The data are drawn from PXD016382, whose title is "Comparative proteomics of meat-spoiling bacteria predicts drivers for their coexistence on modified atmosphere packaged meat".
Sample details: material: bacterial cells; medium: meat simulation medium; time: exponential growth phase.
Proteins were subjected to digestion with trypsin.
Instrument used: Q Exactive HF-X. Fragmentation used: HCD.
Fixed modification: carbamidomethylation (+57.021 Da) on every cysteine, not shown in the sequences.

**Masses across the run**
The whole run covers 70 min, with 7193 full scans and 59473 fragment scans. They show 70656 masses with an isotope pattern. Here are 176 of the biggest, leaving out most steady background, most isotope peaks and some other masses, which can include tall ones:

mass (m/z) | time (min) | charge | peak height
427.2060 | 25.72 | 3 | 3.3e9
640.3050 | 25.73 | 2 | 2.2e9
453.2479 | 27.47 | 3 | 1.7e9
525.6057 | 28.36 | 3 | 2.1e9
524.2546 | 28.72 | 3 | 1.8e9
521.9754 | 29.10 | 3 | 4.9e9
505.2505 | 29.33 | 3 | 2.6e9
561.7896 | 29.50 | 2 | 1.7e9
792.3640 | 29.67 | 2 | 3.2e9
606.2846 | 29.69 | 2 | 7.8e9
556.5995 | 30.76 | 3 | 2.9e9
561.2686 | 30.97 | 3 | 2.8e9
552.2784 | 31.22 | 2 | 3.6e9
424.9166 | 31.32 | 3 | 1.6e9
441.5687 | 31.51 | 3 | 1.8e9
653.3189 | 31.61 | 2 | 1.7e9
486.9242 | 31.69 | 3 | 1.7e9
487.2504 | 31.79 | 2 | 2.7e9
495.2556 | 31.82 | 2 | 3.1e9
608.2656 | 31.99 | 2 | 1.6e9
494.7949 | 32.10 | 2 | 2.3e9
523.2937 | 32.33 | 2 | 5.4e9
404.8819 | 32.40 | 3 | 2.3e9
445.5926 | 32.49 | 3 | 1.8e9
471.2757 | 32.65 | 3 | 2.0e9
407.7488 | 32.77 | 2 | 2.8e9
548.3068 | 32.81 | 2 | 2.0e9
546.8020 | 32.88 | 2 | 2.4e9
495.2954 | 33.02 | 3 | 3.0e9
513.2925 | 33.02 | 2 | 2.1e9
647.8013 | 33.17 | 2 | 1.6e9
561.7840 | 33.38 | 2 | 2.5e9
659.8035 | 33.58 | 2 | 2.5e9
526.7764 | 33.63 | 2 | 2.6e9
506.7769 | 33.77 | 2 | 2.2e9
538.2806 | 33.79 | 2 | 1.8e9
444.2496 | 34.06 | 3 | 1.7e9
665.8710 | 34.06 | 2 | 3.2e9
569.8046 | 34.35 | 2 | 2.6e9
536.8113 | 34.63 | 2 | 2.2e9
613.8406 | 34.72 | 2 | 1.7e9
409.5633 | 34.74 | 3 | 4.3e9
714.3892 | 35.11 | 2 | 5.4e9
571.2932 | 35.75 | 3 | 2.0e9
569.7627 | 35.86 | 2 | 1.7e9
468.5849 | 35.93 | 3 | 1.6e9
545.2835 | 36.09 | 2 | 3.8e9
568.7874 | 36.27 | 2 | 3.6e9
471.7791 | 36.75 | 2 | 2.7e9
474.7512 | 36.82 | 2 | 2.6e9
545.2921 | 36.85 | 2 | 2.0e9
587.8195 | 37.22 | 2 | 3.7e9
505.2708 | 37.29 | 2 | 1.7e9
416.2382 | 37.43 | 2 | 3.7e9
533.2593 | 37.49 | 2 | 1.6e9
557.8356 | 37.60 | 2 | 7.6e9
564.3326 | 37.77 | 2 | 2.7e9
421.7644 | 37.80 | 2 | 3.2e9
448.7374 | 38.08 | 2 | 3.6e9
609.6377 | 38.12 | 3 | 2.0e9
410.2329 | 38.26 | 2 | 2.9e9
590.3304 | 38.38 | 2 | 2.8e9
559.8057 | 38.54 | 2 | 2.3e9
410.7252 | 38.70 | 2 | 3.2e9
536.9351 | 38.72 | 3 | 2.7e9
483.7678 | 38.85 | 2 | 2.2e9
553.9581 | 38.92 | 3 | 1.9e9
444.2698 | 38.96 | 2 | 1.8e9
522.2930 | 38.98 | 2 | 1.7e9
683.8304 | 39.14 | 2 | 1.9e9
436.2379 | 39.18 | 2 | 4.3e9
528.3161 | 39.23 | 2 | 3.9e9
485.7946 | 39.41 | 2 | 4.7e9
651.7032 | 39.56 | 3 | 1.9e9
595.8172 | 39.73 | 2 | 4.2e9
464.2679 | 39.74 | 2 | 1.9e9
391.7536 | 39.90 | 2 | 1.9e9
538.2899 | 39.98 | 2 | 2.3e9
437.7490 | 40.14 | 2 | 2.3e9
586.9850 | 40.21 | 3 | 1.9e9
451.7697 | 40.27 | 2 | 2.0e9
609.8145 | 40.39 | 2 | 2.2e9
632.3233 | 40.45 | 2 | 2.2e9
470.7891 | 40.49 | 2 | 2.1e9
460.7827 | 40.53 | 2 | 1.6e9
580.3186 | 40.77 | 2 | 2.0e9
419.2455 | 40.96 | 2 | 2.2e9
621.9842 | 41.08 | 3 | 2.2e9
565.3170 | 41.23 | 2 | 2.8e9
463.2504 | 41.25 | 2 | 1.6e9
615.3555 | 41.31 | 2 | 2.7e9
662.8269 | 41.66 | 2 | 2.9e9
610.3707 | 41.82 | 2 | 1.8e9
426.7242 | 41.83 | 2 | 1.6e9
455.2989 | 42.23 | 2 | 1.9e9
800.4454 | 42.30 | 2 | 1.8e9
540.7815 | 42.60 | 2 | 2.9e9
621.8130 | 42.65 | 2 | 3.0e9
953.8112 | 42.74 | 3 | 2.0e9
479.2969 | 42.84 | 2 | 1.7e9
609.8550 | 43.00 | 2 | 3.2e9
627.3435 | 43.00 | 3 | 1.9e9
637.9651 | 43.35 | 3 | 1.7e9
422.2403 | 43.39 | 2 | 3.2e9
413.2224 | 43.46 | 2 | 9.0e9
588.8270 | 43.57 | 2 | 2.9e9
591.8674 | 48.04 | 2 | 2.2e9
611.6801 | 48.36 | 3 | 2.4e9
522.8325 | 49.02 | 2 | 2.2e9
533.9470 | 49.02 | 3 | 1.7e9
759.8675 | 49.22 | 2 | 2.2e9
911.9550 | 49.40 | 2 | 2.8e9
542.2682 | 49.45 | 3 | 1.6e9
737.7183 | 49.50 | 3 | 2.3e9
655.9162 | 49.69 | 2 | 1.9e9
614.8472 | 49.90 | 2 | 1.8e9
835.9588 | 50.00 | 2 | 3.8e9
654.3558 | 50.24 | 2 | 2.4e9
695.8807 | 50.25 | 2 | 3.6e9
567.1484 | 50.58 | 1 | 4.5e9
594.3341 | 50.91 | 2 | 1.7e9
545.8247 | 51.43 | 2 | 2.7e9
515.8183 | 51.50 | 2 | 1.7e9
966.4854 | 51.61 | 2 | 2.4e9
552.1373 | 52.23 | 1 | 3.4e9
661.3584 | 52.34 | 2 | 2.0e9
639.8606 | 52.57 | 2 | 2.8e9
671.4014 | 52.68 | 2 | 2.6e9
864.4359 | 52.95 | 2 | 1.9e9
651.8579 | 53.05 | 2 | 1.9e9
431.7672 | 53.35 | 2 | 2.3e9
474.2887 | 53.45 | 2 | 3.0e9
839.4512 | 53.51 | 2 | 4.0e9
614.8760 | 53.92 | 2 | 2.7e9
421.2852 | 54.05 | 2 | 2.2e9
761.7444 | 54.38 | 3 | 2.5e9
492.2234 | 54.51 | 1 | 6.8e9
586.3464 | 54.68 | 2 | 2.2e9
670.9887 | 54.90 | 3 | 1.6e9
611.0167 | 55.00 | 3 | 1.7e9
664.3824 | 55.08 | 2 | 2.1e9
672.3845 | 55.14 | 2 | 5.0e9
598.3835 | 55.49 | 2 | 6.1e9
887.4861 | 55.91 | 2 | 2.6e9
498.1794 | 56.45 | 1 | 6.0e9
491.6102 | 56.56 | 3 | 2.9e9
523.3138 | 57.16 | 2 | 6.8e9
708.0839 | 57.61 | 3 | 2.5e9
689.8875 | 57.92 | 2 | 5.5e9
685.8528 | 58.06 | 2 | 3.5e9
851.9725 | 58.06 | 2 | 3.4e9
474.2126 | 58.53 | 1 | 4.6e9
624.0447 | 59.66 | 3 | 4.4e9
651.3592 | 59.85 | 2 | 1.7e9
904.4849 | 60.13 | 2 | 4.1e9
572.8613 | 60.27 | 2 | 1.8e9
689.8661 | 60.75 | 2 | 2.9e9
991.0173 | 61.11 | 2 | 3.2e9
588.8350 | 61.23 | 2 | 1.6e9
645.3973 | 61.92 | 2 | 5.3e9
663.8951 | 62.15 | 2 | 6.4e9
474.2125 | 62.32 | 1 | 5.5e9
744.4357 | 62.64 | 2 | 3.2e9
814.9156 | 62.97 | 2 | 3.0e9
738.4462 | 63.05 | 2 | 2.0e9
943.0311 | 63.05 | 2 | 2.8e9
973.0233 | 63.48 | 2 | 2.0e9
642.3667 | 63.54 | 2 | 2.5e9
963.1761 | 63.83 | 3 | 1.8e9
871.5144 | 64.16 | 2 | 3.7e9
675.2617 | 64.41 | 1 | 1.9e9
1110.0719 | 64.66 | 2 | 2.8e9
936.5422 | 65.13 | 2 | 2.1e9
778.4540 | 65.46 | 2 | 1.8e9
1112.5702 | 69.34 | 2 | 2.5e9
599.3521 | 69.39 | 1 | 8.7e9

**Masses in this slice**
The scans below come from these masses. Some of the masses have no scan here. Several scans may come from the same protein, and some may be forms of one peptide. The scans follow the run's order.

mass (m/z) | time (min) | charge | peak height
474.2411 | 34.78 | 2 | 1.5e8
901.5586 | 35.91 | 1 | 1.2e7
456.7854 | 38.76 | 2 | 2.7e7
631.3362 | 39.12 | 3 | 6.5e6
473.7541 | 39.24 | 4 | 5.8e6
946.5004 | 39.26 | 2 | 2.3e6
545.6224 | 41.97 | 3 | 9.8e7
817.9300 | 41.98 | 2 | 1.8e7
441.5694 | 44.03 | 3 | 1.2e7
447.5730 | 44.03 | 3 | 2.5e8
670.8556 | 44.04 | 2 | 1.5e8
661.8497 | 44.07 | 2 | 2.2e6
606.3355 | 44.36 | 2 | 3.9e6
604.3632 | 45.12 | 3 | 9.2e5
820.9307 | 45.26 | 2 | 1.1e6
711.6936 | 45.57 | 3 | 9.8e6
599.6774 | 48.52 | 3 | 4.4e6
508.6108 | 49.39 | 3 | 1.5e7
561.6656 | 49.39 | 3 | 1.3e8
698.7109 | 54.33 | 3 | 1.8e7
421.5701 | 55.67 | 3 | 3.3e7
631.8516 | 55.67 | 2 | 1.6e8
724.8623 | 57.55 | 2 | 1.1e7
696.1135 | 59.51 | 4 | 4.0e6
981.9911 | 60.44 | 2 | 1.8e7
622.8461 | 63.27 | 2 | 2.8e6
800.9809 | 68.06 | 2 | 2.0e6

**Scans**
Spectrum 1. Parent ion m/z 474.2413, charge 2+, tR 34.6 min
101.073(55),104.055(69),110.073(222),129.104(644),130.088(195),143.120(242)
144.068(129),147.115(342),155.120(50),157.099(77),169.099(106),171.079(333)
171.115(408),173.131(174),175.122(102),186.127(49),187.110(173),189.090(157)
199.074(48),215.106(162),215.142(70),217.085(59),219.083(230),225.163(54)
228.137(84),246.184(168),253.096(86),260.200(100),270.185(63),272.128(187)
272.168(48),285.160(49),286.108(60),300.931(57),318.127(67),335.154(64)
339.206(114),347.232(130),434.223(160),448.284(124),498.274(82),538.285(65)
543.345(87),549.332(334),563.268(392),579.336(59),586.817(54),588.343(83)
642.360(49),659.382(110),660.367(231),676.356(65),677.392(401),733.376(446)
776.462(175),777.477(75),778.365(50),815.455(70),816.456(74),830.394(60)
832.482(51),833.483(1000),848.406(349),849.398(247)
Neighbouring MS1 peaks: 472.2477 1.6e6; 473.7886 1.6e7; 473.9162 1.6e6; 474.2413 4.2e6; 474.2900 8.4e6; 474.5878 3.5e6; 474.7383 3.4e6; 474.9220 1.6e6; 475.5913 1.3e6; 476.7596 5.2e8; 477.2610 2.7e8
Peak identities: 175.12 y1, 335.15 y2, 434.22 y3, 563.27 y4, 676.36 y5, 733.38 y6, 848.41 y7, 215.11 b2, 272.13 b3, 318.13 y2-NH3, 830.39 y7-H2O, 187.11 a2
Proposed sequence: VDGLEVCR
Conf.: confident
Source protein: Transcriptional regulatory protein WalR (yycF, A0AAW8RC08)
Further peaks fit a co-eluting peptide: IGVQTTSLK, charge 2, m/z 473.79; its peaks: 147.12 y1, 171.12 b2, 260.20 y2, 270.19 b3, 347.23 y3, 448.28 y4, 549.33 y5, 677.39 y6, 776.46 y7, 833.48 y8

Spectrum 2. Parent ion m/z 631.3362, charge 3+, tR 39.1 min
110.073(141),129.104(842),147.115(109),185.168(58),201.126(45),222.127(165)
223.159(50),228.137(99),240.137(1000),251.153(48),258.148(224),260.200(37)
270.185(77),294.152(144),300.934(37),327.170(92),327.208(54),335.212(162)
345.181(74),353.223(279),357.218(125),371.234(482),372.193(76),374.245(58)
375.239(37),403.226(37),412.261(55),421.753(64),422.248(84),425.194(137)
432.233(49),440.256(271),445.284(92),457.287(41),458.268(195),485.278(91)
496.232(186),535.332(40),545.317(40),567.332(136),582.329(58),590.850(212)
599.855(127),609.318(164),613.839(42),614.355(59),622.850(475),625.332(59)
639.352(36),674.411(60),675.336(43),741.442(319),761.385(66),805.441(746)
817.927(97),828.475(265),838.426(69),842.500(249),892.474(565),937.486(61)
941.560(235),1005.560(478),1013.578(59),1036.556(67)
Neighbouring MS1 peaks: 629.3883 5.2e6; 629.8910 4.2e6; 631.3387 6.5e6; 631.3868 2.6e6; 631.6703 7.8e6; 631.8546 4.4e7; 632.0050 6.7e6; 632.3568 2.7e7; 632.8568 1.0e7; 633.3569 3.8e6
Peak identities: 375.24 y3, 674.41 y5, 842.50 y7, 421.75 y7 2+, 582.33 y10 2+, 639.35 y11 2+, 761.39 y13 2+, 817.93 y14 2+, 258.15 b2, 371.23 b3, 240.14 b2-H2O, 353.22 b3-H2O, 625.33 parent-H2O 3+, 567.33 internal PAWLV, 110.07 immonium H
Proposed sequence: EKIEDNPSHPAWLVTR
Conf.: probable
Source protein: Transcriptional regulatory protein WalR (yycF, A0AAW8RC08)
Further peaks fit a co-eluting peptide: EKLSPVLAMM(ox)K, charge 2, m/z 631.85; its peaks: 147.12 y1, 294.15 y2, 425.19 y3, 458.27 b4, 496.23 y4, 609.32 y5, 805.44 y7, 892.47 y8, 1005.56 y9

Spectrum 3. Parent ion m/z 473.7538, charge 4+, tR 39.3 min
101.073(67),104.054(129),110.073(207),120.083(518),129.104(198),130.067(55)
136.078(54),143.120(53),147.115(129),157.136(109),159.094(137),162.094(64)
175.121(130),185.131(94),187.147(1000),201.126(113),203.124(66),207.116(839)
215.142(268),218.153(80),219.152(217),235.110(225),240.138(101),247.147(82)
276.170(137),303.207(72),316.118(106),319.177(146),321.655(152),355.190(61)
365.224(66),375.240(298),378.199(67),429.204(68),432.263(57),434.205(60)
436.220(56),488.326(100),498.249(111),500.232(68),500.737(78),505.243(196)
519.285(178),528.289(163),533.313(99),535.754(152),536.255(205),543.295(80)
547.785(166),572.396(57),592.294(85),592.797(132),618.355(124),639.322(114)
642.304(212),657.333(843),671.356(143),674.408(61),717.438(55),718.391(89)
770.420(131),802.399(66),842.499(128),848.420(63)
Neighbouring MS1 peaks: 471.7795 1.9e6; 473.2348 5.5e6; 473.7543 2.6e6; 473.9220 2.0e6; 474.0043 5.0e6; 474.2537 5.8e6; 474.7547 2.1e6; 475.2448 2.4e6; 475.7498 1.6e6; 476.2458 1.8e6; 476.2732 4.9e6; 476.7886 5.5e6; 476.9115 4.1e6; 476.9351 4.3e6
The same neutral mass as scan 2, in a different charge state and at about the same time. Shared peaks include that scan's y3, y5 and y7.
Peak identities: 175.12 y1, 276.17 y2, 375.24 y3, 488.33 y4, 674.41 y5, 842.50 y7, 240.14 b2-H2O, 110.07 immonium H, 159.09 immonium W
Proposed sequence: EKIEDNPSHPAWLVTR
Conf.: probable
Source protein: Transcriptional regulatory protein WalR (yycF, A0AAW8RC08)
Further peaks fit a co-eluting peptide: SFLAEDIHADGSR, charge 3, m/z 473.24; its peaks: 235.11 b2, 319.18 y3, 434.21 y4, 505.24 y5, 642.30 y6

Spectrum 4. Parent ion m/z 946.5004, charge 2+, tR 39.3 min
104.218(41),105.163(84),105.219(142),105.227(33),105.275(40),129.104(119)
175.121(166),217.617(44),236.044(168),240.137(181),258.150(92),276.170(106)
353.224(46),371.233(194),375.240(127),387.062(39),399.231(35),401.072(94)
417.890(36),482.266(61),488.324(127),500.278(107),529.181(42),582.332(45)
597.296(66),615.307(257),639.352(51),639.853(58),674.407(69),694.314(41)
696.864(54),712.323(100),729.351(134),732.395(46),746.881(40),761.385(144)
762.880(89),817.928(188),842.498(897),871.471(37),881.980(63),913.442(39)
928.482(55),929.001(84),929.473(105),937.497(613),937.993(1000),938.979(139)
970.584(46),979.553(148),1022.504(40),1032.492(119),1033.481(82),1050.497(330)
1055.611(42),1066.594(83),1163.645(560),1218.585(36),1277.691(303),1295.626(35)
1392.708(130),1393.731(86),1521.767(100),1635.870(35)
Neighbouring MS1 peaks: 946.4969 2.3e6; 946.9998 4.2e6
The same neutral mass as scan 3, at another charge and at about the same time. The peaks in common include that scan's y1, y2, y3, y4, y5 and y7.
Peak identities: 175.12 y1, 276.17 y2, 375.24 y3, 488.32 y4, 674.41 y5, 842.50 y7, 979.55 y8, 1066.59 y9, 1163.65 y10, 582.33 y10 2+, 1277.69 y11, 639.35 y11 2+, 1392.71 y12, 696.86 y12 2+, 1521.77 y13, 761.39 y13 2+, 817.93 y14 2+, 881.98 y15 2+, 258.15 b2, 371.23 b3, 500.28 b4, 615.31 b5, 729.35 b6, 913.44 b8, 1050.50 b9, 1218.59 b11, 240.14 b2-H2O, 353.22 b3-H2O, 482.27 b4-H2O, 597.30 b5-H2O, 712.32 b6-NH3, 1032.49 b9-H2O, 1033.48 b9-NH3, 1022.50 a9, 937.50 parent-H2O 2+, 937.99 parent-NH3 2+, 639.85 y11 2+ 13C
Proposed sequence: EKIEDNPSHPAWLVTR
Conf.: confident
Source protein: Transcriptional regulatory protein WalR (yycF, A0AAW8RC08)

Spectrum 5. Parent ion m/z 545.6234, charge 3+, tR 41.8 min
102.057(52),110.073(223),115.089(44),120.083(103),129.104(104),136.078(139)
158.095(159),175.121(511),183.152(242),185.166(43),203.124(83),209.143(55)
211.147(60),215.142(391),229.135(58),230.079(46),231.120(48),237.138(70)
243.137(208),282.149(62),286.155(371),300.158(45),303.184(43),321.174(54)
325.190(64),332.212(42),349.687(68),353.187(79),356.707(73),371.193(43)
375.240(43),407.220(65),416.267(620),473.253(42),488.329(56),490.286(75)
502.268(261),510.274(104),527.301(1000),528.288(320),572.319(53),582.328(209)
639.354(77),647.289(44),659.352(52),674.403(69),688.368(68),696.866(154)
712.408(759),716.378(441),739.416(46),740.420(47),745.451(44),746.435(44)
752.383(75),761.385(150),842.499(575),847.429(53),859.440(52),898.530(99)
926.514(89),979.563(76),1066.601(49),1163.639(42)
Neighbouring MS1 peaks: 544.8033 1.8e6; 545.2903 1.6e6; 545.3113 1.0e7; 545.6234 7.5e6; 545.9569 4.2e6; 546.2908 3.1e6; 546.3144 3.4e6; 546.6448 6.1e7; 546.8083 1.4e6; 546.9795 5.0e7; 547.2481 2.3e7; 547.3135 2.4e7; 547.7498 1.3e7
Against scan 3, this peptide measures about 257.14 Da lighter. Shared peaks include scan 3's y1, y3, y4, y5 and y7.
Peak identities: 175.12 y1, 375.24 y3, 488.33 y4, 674.40 y5, 745.45 y6, 842.50 y7, 979.56 y8, 490.29 y8 2+, 1066.60 y9, 1163.64 y10, 582.33 y10 2+, 639.35 y11 2+, 696.87 y12 2+, 761.39 y13 2+, 243.14 b2, 158.10 y1-NH3, 752.38 y13-H2O 2+, 215.14 a2, 102.06 immonium E, 110.07 immonium H
Proposed sequence: IEDNPSHPAWLVTR
Conf.: confident
Source protein: Transcriptional regulatory protein WalR (yycF, A0AAW8RC08)

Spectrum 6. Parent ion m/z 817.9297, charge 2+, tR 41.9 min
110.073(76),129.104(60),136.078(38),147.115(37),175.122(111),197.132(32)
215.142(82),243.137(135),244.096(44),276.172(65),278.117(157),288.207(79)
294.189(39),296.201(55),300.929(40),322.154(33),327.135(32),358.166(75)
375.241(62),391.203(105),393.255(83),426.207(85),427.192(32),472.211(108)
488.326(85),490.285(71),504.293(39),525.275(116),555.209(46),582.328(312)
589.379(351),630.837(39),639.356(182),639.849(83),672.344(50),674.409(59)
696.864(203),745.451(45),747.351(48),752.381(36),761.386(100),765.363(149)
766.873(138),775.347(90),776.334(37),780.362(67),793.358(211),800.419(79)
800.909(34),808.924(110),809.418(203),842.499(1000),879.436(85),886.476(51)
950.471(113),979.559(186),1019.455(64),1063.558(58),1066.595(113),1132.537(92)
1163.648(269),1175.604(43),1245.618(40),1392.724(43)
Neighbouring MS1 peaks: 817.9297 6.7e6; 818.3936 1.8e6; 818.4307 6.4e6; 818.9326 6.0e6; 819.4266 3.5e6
The same neutral mass as scan 5, in a different charge state and at about the same time. Recurring here: that scan's y8, y8 2+, y9, y10, y10 2+, y11 2+, y12 2+ and y13 2+.
Peak identities: 175.12 y1, 276.17 y2, 375.24 y3, 488.33 y4, 674.41 y5, 745.45 y6, 842.50 y7, 979.56 y8, 490.29 y8 2+, 1066.60 y9, 1163.65 y10, 582.33 y10 2+, 639.36 y11 2+, 1392.72 y12, 696.86 y12 2+, 761.39 y13 2+, 243.14 b2, 358.17 b3, 472.21 b4, 793.36 b7, 630.84 y11-NH3 2+, 752.38 y13-H2O 2+, 775.35 b7-H2O, 776.33 b7-NH3, 215.14 a2, 765.36 a7, 808.92 parent-H2O 2+, 809.42 parent-NH3 2+, 322.15 internal PSH, 327.14 internal DNP, 110.07 immonium H
Proposed sequence: IEDNPSHPAWLVTR
Conf.: confident
Source protein: Transcriptional regulatory protein WalR (yycF, A0AAW8RC08)

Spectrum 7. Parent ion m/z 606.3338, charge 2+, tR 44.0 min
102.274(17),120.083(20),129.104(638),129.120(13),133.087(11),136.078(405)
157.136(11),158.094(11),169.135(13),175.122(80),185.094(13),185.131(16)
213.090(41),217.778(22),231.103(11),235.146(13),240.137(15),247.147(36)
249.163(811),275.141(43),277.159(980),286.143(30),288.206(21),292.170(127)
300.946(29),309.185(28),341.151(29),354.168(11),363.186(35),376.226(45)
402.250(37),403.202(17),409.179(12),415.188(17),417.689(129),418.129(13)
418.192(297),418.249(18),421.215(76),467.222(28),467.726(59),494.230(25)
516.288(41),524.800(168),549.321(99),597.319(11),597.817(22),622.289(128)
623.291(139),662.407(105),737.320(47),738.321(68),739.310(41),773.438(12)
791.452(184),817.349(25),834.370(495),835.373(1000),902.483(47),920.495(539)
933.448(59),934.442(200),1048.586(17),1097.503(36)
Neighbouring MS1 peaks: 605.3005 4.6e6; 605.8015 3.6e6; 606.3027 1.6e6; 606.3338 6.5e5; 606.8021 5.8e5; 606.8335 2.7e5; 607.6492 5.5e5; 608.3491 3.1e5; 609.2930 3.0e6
Peak identities: 175.12 y1, 288.21 y2, 402.25 y3, 549.32 y4, 662.41 y5, 791.45 y6, 920.50 y7, 1048.59 y8, 524.80 y8 2+, 292.17 b2, 421.22 b3, 158.09 y1-NH3, 773.44 y6-H2O, 902.48 y7-H2O, 516.29 y8-NH3 2+, 275.14 b2-NH3, 403.20 b3-H2O, 597.82 parent-NH3 2+, 120.08 immonium F, 136.08 immonium Y
Proposed sequence: YKEELFNLR
Conf.: confident
Source protein: Large ribosomal subunit protein uL29 (rpmC, A0A2R7ZTN3)

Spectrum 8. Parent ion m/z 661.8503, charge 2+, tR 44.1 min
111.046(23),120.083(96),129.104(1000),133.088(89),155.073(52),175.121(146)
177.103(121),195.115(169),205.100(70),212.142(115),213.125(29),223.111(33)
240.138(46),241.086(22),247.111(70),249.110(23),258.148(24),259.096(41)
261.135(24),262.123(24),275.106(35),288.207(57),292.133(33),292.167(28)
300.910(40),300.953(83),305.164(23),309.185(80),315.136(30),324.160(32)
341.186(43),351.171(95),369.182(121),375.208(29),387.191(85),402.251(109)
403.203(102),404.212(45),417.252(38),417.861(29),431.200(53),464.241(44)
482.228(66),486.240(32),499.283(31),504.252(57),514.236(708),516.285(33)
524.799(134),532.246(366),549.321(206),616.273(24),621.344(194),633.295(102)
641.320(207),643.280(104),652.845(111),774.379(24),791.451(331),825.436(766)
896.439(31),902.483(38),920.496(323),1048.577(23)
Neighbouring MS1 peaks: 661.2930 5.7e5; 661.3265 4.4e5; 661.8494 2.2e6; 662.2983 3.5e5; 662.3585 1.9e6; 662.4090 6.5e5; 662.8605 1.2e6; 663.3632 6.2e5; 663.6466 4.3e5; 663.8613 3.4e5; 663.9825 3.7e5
Compared with scan 7, this peptide measures about 111.03 Da heavier. Recurring here: that scan's y1, y2, y3, y4, y6, y7 and y8 2+. Shifted by that mass: scan 7's b2 to 403.20 (b3 here), b3 to 532.25 (b4 here).
Peak identities: 175.12 y1, 288.21 y2, 402.25 y3, 549.32 y4, 791.45 y6, 920.50 y7, 524.80 y8 2+, 275.11 b2, 403.20 b3, 532.25 b4, 774.38 b6, 902.48 y7-H2O, 516.29 y8-NH3 2+, 514.24 b4-H2O, 643.28 b5-H2O, 247.11 a2, 375.21 a3, 504.25 a4, 652.85 parent-H2O 2+, 240.14 internal KE-H2O, 241.09 internal EE-H2O, 258.15 internal KE, 259.10 internal EE, 262.12 internal FN, 292.17 internal YK, 369.18 internal KEE-H2O, 387.19 internal KEE, 120.08 immonium F
Proposed sequence: (pyro)-EYKEELFNLR
Conf.: likely
Source protein: Large ribosomal subunit protein uL29 (rpmC, A0A2R7ZTN3), if the peptide is right

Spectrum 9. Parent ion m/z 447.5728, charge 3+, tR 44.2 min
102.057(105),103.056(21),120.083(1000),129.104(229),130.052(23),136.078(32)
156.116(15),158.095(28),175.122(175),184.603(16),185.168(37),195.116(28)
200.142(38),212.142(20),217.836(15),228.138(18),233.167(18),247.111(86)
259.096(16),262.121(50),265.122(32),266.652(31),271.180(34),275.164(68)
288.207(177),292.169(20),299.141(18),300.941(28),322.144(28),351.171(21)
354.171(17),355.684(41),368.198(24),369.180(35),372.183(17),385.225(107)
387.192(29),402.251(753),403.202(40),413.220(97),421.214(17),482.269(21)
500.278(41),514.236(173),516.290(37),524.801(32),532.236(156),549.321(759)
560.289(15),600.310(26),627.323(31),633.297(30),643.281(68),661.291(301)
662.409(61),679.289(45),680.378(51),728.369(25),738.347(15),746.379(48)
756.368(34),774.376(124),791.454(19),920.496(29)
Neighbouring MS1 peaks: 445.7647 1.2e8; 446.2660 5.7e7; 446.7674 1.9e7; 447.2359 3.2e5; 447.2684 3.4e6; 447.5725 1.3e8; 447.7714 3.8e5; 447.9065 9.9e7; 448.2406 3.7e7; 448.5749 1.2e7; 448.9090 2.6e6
Compared with scan 7, this peptide measures about 129.04 Da heavier. Shared peaks include scan 7's y1, y2, y3, y4, y5, y6, y7 and y8 2+. Moved by the same mass: scan 7's b2 to 421.21 (b3 here).
Peak identities: 175.12 y1, 288.21 y2, 402.25 y3, 549.32 y4, 275.16 y4 2+, 662.41 y5, 791.45 y6, 920.50 y7, 524.80 y8 2+, 421.21 b3, 158.10 y1-NH3, 271.18 y2-NH3, 385.23 y3-NH3, 266.65 y4-NH3 2+, 516.29 y8-NH3 2+, 403.20 b3-H2O, 661.29 b5-H2O, 774.38 b6-H2O, 102.06 a1, 265.12 a2, 200.14 internal NL-CO, 228.14 internal NL, 259.10 internal EE, 262.12 internal FN, 292.17 internal YK, 354.17 internal EEL-H2O, 369.18 internal KEE-H2O, 372.18 internal EEL, 387.19 internal KEE, 500.28 internal KEEL, 120.08 immonium F, 136.08 immonium Y
Proposed sequence: EYKEELFNLR
Conf.: confident
Source protein: Large ribosomal subunit protein uL29 (rpmC, A0A2R7ZTN3)

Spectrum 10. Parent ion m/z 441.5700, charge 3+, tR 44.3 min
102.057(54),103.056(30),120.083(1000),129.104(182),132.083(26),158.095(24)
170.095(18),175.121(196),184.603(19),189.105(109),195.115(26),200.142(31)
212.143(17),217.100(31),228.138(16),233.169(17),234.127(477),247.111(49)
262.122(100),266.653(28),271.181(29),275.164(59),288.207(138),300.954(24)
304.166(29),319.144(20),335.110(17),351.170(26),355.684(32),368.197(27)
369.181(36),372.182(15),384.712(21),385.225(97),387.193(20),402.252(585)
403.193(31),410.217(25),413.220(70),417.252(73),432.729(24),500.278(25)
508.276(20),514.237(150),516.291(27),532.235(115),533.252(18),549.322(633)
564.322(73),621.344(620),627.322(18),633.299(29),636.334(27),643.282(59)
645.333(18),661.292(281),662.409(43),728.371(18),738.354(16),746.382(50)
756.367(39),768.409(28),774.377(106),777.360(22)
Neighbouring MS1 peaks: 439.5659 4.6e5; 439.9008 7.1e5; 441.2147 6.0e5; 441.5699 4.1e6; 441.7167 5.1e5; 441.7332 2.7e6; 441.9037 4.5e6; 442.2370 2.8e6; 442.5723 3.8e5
Peak identities: 175.12 y1, 288.21 y2, 402.25 y3, 549.32 y4, 275.16 y4 2+, 662.41 y5, 661.29 b5, 774.38 b6, 158.10 y1-NH3, 271.18 y2-NH3, 385.23 y3-NH3, 266.65 y4-NH3 2+, 516.29 y8-NH3 2+, 514.24 b4-H2O, 643.28 b5-H2O, 756.37 b6-H2O, 247.11 a2, 633.30 a5, 746.38 a6, 200.14 internal NL-CO, 228.14 internal NL, 234.13 internal FN-CO, 262.12 internal FN, 369.18 internal KEE-H2O, 372.18 internal EEL, 387.19 internal KEE, 500.28 internal KEEL, 102.06 immonium E, 120.08 immonium F
Proposed sequence: E(-h2o)YKEELFNLR
Conf.: possible
Other contenders: EYKE(-h2o)ELFNLR [possible]
Too few site-determining ions to place the modification firmly.
Source protein: Large ribosomal subunit protein uL29 (rpmC, A0A2R7ZTN3)

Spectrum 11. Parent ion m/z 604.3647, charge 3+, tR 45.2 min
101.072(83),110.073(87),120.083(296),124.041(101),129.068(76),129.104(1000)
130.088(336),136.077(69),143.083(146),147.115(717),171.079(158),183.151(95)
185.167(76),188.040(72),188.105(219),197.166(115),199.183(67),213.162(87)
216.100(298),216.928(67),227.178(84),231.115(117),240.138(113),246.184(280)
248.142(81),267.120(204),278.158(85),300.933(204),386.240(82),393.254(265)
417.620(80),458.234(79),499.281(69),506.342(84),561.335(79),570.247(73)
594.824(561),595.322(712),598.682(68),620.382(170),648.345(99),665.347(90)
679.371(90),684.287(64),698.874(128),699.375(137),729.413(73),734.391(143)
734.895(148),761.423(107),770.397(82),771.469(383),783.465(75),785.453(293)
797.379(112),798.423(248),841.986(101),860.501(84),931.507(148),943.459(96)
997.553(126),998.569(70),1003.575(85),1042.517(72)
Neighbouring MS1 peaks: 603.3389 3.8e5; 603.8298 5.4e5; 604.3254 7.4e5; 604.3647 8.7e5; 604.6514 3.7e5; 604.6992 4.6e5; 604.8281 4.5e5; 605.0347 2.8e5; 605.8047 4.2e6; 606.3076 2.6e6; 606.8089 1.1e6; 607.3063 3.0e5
Peak identities: 147.12 y1, 246.18 y2, 561.34 y5, 771.47 y7, 386.24 y7 2+, 679.37 y12 2+, 785.45 y14 2+, 841.99 y15 2+, 783.47 b7, 129.10 y1-H2O, 130.09 y1-NH3, 598.68 parent-NH3 3+
Proposed sequence: KILVVDDEKPISDIVK
Conf.: confident
Source protein: Transcriptional regulatory protein WalR (yycF, A0AAW8RC08)

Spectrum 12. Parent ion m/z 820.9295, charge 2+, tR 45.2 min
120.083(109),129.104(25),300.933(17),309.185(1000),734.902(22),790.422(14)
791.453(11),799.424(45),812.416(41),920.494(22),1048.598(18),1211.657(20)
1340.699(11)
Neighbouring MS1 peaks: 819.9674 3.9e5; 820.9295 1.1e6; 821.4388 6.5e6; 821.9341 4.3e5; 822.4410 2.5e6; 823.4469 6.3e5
Relative to scan 7, the neutral mass is about 429.19 Da heavier. Shared peaks include that scan's y6, y7 and y8.
Peak identities: 791.45 y6, 920.49 y7, 1048.60 y8, 1211.66 y9, 1340.70 y10, 734.90 y11 2+, 812.42 parent-NH3 2+, 120.08 immonium F
Proposed sequence: (carb)-EKEYKEELFNLR
Conf.: likely
Source protein: Large ribosomal subunit protein uL29 (rpmC, A0A2R7ZTN3), if the peptide is right

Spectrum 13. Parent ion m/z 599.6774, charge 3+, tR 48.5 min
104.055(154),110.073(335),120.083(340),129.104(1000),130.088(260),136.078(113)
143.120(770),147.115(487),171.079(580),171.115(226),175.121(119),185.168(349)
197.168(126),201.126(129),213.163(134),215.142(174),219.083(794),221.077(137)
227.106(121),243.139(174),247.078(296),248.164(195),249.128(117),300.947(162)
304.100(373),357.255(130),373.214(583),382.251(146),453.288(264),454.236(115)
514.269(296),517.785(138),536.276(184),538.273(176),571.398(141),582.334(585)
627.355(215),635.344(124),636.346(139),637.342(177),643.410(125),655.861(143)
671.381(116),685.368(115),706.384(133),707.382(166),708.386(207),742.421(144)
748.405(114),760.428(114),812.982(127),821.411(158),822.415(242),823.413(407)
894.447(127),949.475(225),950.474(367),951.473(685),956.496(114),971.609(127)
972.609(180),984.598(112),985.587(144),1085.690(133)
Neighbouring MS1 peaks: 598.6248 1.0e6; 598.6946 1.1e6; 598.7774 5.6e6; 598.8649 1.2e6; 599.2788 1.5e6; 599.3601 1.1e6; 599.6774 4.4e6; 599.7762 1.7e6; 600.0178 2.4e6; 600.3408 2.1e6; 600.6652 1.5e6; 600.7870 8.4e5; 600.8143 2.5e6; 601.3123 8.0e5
Peak identities: no assignments
Proposed sequence: no confident match

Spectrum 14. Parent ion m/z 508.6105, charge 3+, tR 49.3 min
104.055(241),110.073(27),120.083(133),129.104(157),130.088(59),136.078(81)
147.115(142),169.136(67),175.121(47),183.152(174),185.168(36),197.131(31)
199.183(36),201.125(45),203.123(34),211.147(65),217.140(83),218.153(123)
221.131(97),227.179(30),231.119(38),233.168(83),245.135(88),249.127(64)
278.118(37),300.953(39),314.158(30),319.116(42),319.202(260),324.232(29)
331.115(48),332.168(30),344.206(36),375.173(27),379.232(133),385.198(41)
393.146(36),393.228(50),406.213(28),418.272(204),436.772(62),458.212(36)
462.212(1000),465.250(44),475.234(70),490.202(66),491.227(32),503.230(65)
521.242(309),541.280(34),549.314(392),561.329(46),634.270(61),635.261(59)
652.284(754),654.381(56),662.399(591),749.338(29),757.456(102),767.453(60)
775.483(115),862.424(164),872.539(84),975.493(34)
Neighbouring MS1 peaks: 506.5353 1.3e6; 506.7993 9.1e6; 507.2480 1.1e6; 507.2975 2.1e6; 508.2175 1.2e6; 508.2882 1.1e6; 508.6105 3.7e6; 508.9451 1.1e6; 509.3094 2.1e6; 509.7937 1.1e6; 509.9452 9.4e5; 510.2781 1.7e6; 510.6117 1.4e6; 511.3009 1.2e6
Peak identities: 147.12 y1, 218.15 y2, 319.20 y3, 418.27 y4, 549.31 y5, 662.40 y6, 775.48 y7, 872.54 y8, 436.77 y8 2+, 406.21 b3, 521.24 b4, 652.28 b5, 749.34 b6, 375.17 b6 2+, 862.42 b7, 129.10 y1-H2O, 130.09 y1-NH3, 201.13 y2-NH3, 503.23 b4-H2O, 634.27 b5-H2O, 635.26 b5-NH3, 183.15 internal PI-CO, 199.18 internal II-CO, 203.12 internal MV-CO, 211.15 internal PI, 217.14 internal IM-CO, 227.18 internal II, 231.12 internal MV, 245.14 internal IM, 278.12 internal NY, 314.16 internal MVT-H2O, 324.23 internal PII, 332.17 internal MVT, 344.21 internal IMV, 393.15 internal NYD, 104.06 immonium M, 136.08 immonium Y
Proposed sequence: KNYDMPIIMVTAK
Conf.: confident
Source protein: Transcriptional regulatory protein WalR (yycF, A0AAW8RC08)

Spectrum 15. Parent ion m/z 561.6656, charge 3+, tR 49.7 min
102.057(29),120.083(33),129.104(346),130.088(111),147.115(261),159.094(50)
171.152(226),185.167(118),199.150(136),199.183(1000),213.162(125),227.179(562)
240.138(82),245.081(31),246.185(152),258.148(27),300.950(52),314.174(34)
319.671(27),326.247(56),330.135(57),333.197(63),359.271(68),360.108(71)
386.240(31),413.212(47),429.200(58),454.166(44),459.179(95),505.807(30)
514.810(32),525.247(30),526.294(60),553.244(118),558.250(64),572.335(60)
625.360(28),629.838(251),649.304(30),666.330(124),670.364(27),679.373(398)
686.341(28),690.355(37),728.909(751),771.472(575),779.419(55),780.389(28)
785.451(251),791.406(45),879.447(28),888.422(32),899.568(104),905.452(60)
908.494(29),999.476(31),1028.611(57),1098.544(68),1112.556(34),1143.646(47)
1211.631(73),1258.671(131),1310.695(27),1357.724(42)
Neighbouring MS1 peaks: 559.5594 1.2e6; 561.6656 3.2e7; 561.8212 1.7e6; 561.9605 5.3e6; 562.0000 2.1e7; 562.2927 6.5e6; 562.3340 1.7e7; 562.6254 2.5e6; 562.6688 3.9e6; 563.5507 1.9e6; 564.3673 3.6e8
Against scan 11, the neutral mass is about 128.10 Da lighter. Recurring here: scan 11's y1, y2, y7, y7 2+, y12 2+ and y14 2+.
Peak identities: 147.12 y1, 246.19 y2, 359.27 y3, 771.47 y7, 386.24 y7 2+, 899.57 y8, 1028.61 y9, 514.81 y9 2+, 1143.65 y10, 1258.67 y11, 629.84 y11 2+, 679.37 y12 2+, 728.91 y13 2+, 785.45 y14 2+, 227.18 b2, 326.25 b3, 129.10 y1-H2O, 130.09 y1-NH3, 505.81 y9-H2O 2+, 670.36 y12-H2O 2+, 199.18 a2, 185.17 internal LV-CO, 213.16 internal LV, 240.14 internal EK-H2O, 245.08 internal DE, 258.15 internal EK, 314.17 internal VVD, 330.14 internal VDD, 360.11 internal DDE, 413.21 internal PISD, 459.18 internal VDDE, 526.29 internal PISDI, 625.36 internal PISDIV, 102.06 immonium E
Proposed sequence: ILVVDDEKPISDIVK
Conf.: confident
Source protein: Transcriptional regulatory protein WalR (yycF, A0AAW8RC08)

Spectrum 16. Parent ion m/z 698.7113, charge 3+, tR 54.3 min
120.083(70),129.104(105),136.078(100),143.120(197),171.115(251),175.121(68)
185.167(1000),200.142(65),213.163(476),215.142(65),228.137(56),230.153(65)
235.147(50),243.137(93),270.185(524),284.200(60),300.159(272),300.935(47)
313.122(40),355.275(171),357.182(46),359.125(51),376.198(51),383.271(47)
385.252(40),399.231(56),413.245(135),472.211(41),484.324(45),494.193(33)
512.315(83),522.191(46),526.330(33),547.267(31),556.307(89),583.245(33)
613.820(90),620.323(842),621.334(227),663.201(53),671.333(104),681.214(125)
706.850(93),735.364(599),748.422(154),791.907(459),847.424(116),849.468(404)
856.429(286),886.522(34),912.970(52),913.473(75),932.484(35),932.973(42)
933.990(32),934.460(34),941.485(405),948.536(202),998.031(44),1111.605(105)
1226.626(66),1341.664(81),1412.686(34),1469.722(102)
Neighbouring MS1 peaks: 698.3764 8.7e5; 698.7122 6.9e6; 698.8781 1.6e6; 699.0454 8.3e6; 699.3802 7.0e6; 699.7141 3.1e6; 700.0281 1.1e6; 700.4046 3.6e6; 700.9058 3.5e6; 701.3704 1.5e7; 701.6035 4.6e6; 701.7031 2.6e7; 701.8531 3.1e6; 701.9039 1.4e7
Peak identities: 175.12 y1, 376.20 y3, 620.32 y5, 748.42 y6, 849.47 y7, 948.54 y8, 1111.61 y9, 556.31 y9 2+, 1226.63 y10, 613.82 y10 2+, 1341.66 y11, 671.33 y11 2+, 706.85 y12 2+, 1469.72 y13, 735.36 y13 2+, 791.91 y14 2+, 856.43 y15 2+, 912.97 y16 2+, 941.49 y17 2+, 998.03 y18 2+, 213.16 b2, 270.19 b3, 383.27 b4, 512.32 b5, 847.42 y15-H2O 2+, 932.48 y17-H2O 2+, 932.97 y17-NH3 2+, 185.17 a2, 355.28 a4, 143.12 internal LG-CO, 171.12 internal LG, 215.14 internal LE-CO, 230.15 internal TK, 243.14 internal LE, 284.20 internal LGL, 300.16 internal GLE, 357.18 internal LGAD, 359.13 internal GADD, 413.25 internal LGLE, 120.08 immonium F, 136.08 immonium Y, 913.47 y16 2+ 13C
Proposed sequence: VLGLELGADDYVTKPFSNR
Conf.: confident
Source protein: Transcriptional regulatory protein WalR (yycF, A0AAW8RC08)

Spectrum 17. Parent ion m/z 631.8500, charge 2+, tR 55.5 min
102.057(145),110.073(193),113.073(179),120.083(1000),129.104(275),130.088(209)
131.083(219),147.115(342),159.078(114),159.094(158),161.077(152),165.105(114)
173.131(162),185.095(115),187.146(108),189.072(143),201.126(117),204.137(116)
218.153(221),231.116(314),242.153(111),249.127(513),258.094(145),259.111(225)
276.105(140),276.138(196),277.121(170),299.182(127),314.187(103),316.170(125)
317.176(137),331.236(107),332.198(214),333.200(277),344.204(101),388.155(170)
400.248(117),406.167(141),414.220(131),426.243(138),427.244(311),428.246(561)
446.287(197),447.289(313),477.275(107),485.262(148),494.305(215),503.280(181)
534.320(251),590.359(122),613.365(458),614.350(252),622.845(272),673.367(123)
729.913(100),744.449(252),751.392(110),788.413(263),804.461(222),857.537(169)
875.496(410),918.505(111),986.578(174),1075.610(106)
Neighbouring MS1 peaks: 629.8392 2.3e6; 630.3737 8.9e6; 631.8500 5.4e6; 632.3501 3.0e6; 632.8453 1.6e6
Peak identities: 147.12 y1, 218.15 y2, 331.24 y3, 494.31 y4, 744.45 y6, 857.54 y7, 986.58 y8, 277.12 b2, 406.17 b3, 129.10 y1-H2O, 130.09 y1-NH3, 201.13 y2-NH3, 477.28 y4-NH3, 259.11 b2-H2O, 388.16 b3-H2O, 751.39 b6-H2O, 102.06 a1, 249.13 a2, 622.85 parent-H2O 2+, 414.22 internal LHY, 110.07 immonium H, 120.08 immonium F
Proposed sequence: EFELLHYLAK
Conf.: confident
Source protein: Transcriptional regulatory protein WalR (yycF, A0AAW8RC08)

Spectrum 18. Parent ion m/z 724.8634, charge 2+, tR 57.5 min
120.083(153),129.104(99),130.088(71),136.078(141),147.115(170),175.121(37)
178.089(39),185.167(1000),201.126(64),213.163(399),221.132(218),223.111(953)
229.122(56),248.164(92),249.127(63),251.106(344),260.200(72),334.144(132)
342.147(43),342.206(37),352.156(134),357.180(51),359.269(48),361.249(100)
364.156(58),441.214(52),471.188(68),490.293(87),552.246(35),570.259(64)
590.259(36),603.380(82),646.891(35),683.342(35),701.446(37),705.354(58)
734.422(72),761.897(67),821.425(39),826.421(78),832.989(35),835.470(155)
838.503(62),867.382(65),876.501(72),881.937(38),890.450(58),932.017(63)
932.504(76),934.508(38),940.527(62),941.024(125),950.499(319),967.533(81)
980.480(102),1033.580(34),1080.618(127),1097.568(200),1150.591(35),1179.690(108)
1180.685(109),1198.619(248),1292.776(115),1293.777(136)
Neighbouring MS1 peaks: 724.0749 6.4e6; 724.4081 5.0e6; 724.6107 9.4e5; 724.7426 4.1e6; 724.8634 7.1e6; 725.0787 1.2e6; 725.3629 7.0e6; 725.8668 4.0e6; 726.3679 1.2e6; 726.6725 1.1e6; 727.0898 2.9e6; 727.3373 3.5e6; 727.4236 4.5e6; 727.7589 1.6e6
Peak identities: 147.12 y1, 248.16 y2, 361.25 y3, 490.29 y4, 603.38 y5, 734.42 y6, 835.47 y7, 950.50 y8, 1097.57 y9, 1198.62 y10, 251.11 b2, 352.16 b3, 129.10 y1-H2O, 130.09 y1-NH3, 334.14 b3-H2O, 223.11 a2, 221.13 internal TF-CO, 249.13 internal TF, 364.16 internal TFD, 120.08 immonium F, 136.08 immonium Y
Proposed sequence: SYTFDTMLELTK
Conf.: confident
Source protein: Probable nicotinate-nucleotide adenylyltransferase (nadD, A0AAW8REH5)

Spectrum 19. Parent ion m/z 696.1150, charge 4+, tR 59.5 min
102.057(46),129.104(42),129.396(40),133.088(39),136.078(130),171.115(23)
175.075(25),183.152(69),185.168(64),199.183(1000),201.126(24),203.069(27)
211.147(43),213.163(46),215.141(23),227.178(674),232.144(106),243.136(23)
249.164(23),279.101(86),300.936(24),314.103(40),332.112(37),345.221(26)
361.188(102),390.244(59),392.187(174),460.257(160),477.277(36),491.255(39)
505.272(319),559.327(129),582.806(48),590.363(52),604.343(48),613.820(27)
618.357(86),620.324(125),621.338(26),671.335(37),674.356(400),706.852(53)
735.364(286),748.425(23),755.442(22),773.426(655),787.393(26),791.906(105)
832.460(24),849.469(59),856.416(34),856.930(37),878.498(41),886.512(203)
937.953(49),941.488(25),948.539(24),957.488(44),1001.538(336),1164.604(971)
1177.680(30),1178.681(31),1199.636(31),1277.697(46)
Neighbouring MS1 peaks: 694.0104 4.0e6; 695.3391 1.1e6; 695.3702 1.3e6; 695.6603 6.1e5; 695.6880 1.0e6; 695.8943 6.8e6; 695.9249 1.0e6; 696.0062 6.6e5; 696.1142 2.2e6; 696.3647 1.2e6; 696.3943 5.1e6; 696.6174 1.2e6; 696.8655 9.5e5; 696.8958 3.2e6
Against scan 16, this peptide measures about 687.32 Da heavier. The peaks in common include scan 16's y7, y8, y10 2+, y11 2+, y12 2+, y13 2+, y14 2+ and y17 2+. Shifted by that mass: scan 16's b5 to 1199.64 (b11 here).
Peak identities: 620.32 y5, 748.43 y6, 849.47 y7, 948.54 y8, 613.82 y10 2+, 671.34 y11 2+, 706.85 y12 2+, 735.36 y13 2+, 791.91 y14 2+, 941.49 y17 2+, 203.07 b2, 332.11 b3, 787.39 b7, 1199.64 b11, 314.10 b3-H2O, 175.08 a2, 102.06 immonium E, 136.08 immonium Y
Proposed sequence: DSEIDKVLGLELGADDYVTKPFSNR
Conf.: confident
Source protein: Transcriptional regulatory protein WalR (yycF, A0AAW8RC08)
Further peaks fit a co-eluting peptide: IIYDIVDVVEGR, charge 2, m/z 695.90; its peaks: 227.18 b2, 232.14 y2, 361.19 y3, 390.24 b3, 460.26 y4, 505.27 b4, 559.33 y5, 618.36 b5, 674.36 y6, 773.43 y7, 832.46 b7, 886.51 y8, 1001.54 y9, 1164.60 y10, 1277.70 y11

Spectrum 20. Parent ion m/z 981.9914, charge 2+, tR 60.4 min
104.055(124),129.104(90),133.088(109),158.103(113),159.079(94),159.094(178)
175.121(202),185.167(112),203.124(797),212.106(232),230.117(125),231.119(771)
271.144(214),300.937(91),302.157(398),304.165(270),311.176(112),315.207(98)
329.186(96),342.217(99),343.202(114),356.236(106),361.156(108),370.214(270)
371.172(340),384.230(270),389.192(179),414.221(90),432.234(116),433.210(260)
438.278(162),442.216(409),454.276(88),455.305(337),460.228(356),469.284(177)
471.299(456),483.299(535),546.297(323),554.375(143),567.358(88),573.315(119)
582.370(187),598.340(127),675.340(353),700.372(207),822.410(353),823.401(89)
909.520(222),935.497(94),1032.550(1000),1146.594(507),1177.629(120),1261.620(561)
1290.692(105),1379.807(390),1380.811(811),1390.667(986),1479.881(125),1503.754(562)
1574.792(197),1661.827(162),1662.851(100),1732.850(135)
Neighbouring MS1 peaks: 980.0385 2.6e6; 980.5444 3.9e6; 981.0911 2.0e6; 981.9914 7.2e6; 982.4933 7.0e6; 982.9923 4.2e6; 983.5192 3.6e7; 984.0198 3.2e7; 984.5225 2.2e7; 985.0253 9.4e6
Peak identities: 175.12 y1, 304.17 y2, 433.21 y3, 546.30 y4, 675.34 y5, 822.41 y6, 935.50 y7, 1032.55 y8, 1146.59 y9, 1261.62 y10, 1390.67 y11, 1503.75 y12, 1574.79 y13, 1661.83 y14, 1732.85 y15, 231.12 b2, 302.16 b3, 389.19 b4, 460.23 b5, 573.32 b6, 442.22 b5-H2O, 203.12 a2, 432.23 a5, 159.08 internal AS, 212.11 internal NP, 230.12 internal ASA, 329.19 internal VASA, 343.20 internal ASAI, 104.06 immonium M
Proposed sequence: MVASAIEDNPLFELEER
Conf.: confident
Source protein: a variant or close relative of Probable nicotinate-nucleotide adenylyltransferase (nadD, A0AAW8REH5)
Further peaks fit a co-eluting peptide: VLGGGVVPGSLVLIGGDPGIGK, charge 2, m/z 981.09; its peaks: 384.23 b5, 471.30 y5, 483.30 b6, 582.37 b7, 700.37 y8, 1379.81 y15

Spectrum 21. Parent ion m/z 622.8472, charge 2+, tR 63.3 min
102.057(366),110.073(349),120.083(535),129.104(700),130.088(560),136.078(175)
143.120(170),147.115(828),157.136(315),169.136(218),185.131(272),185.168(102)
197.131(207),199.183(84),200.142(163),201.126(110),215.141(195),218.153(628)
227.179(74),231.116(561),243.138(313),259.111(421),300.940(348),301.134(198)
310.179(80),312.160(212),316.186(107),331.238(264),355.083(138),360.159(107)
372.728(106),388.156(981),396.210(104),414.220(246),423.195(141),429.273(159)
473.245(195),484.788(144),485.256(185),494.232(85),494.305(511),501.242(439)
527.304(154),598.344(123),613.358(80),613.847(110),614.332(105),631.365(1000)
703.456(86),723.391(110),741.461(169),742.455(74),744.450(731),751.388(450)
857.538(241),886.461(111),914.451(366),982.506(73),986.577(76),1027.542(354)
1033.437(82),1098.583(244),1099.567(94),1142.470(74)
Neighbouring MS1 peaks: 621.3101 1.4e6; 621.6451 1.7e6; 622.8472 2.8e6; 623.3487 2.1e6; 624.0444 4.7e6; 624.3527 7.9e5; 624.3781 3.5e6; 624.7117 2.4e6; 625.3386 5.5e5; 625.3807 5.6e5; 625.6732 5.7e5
Relative to scan 17, this peptide measures about 18.01 Da lighter. Shared peaks include scan 17's y1, y2, y3, y4, y6, y7 and y8. Moved by the same mass: scan 17's b2 to 259.11, b3 to 388.16.
Peak identities: 147.12 y1, 218.15 y2, 331.24 y3, 494.31 y4, 631.37 y5, 316.19 y5 2+, 744.45 y6, 372.73 y6 2+, 857.54 y7, 429.27 y7 2+, 986.58 y8, 259.11 b2, 388.16 b3, 501.24 b4, 751.39 b6, 914.45 b7, 1027.54 b8, 1098.58 b9, 129.10 y1-H2O, 130.09 y1-NH3, 200.14 y2-H2O, 201.13 y2-NH3, 484.79 y8-H2O 2+, 231.12 a2, 360.16 a3, 473.25 a4, 723.39 a6, 886.46 a7, 613.85 parent-H2O 2+, 614.33 parent-NH3 2+, 157.14 internal LA-CO, 185.13 internal LA, 199.18 internal LL-CO, 215.14 internal EL-CO, 227.18 internal LL, 243.14 internal EL, 301.13 internal HY, 414.22 internal LHY, 485.26 internal HYLA, 527.30 internal LLHY, 102.06 immonium E, 110.07 immonium H, 120.08 immonium F, 136.08 immonium Y
Proposed sequence: (pyro)-EFELLHYLAK
Conf.: likely
Source protein: Transcriptional regulatory protein WalR (yycF, A0AAW8RC08), if the peptide is right

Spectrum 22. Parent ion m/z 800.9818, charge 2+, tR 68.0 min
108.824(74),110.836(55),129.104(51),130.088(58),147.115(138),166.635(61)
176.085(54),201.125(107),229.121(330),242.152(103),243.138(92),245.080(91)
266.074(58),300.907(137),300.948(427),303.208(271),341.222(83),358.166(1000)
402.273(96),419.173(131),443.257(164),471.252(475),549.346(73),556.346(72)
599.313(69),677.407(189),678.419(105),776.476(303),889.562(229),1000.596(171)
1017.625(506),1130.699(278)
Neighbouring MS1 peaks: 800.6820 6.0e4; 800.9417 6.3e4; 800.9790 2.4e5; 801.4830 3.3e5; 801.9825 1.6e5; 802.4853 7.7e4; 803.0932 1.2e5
Peak identities: 147.12 y1, 303.21 y3, 402.27 y4, 549.35 y5, 677.41 y6, 776.48 y7, 889.56 y8, 1017.63 y9, 1130.70 y10, 229.12 b2, 358.17 b3, 471.25 b4, 129.10 y1-H2O, 130.09 y1-NH3, 1000.60 y9-NH3, 201.13 a2, 443.26 a4, 242.15 internal IQ, 243.14 internal EL, 245.08 internal DE, 341.22 internal QLV
Proposed sequence: IDELIQLVQFVGVK
Conf.: confident
Source protein: Probable nicotinate-nucleotide adenylyltransferase (nadD, A0AAW8REH5)

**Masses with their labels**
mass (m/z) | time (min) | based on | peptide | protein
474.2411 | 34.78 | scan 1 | VDGLEVCR | yycF
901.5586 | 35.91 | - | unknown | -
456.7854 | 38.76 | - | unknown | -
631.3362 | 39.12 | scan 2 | EKIEDNPSHPAWLVTR | yycF
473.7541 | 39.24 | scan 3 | EKIEDNPSHPAWLVTR | yycF
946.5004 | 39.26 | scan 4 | EKIEDNPSHPAWLVTR | yycF
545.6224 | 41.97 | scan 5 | IEDNPSHPAWLVTR | yycF
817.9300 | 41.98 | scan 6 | IEDNPSHPAWLVTR | yycF
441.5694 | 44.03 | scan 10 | E(-h2o)YKEELFNLR (site uncertain) | rpmC
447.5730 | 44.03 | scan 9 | EYKEELFNLR | rpmC
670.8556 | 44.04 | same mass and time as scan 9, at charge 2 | EYKEELFNLR | rpmC
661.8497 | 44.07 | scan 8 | (pyro)-EYKEELFNLR (uncertain) | rpmC, if the peptide is right
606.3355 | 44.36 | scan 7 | YKEELFNLR | rpmC
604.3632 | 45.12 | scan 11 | KILVVDDEKPISDIVK | yycF
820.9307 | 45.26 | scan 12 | (carb)-EKEYKEELFNLR (uncertain) | rpmC, if the peptide is right
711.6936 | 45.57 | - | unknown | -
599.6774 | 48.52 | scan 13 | unknown | -
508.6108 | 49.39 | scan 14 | KNYDMPIIMVTAK | yycF
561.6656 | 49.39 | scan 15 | ILVVDDEKPISDIVK | yycF
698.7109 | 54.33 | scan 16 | VLGLELGADDYVTKPFSNR | yycF
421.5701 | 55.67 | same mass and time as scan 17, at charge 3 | EFELLHYLAK | yycF
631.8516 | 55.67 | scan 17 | EFELLHYLAK | yycF
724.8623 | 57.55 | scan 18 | SYTFDTMLELTK | nadD
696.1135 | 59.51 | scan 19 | DSEIDKVLGLELGADDYVTKPFSNR | yycF
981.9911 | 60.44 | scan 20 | MVASAIEDNPLFELEER | a variant or close relative of nadD
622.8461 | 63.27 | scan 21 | (pyro)-EFELLHYLAK (uncertain) | yycF, if the peptide is right
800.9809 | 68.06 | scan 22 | IDELIQLVQFVGVK | nadD

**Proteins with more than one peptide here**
- Scans 1, 2, 3, 4, 5, 6, 11, 14, 15, 16, 17 and 19: 9 peptides of Transcriptional regulatory protein WalR (yycF, A0AAW8RC08). These scans cover residues 3-18, 58-65, 69-106, 162-171 and 207-222 of its 235 residues. Scan 21 may belong here too.
- Scans 7, 9 and 10: 2 peptides of Large ribosomal subunit protein uL29 (rpmC, A0A2R7ZTN3). These scans cover residues 20-29 of its 64 residues. Scans 8 and 12 may belong here too.
- Scans 18, 20 and 22: 3 peptides of Probable nicotinate-nucleotide adenylyltransferase (nadD, A0AAW8REH5) or of its close relatives.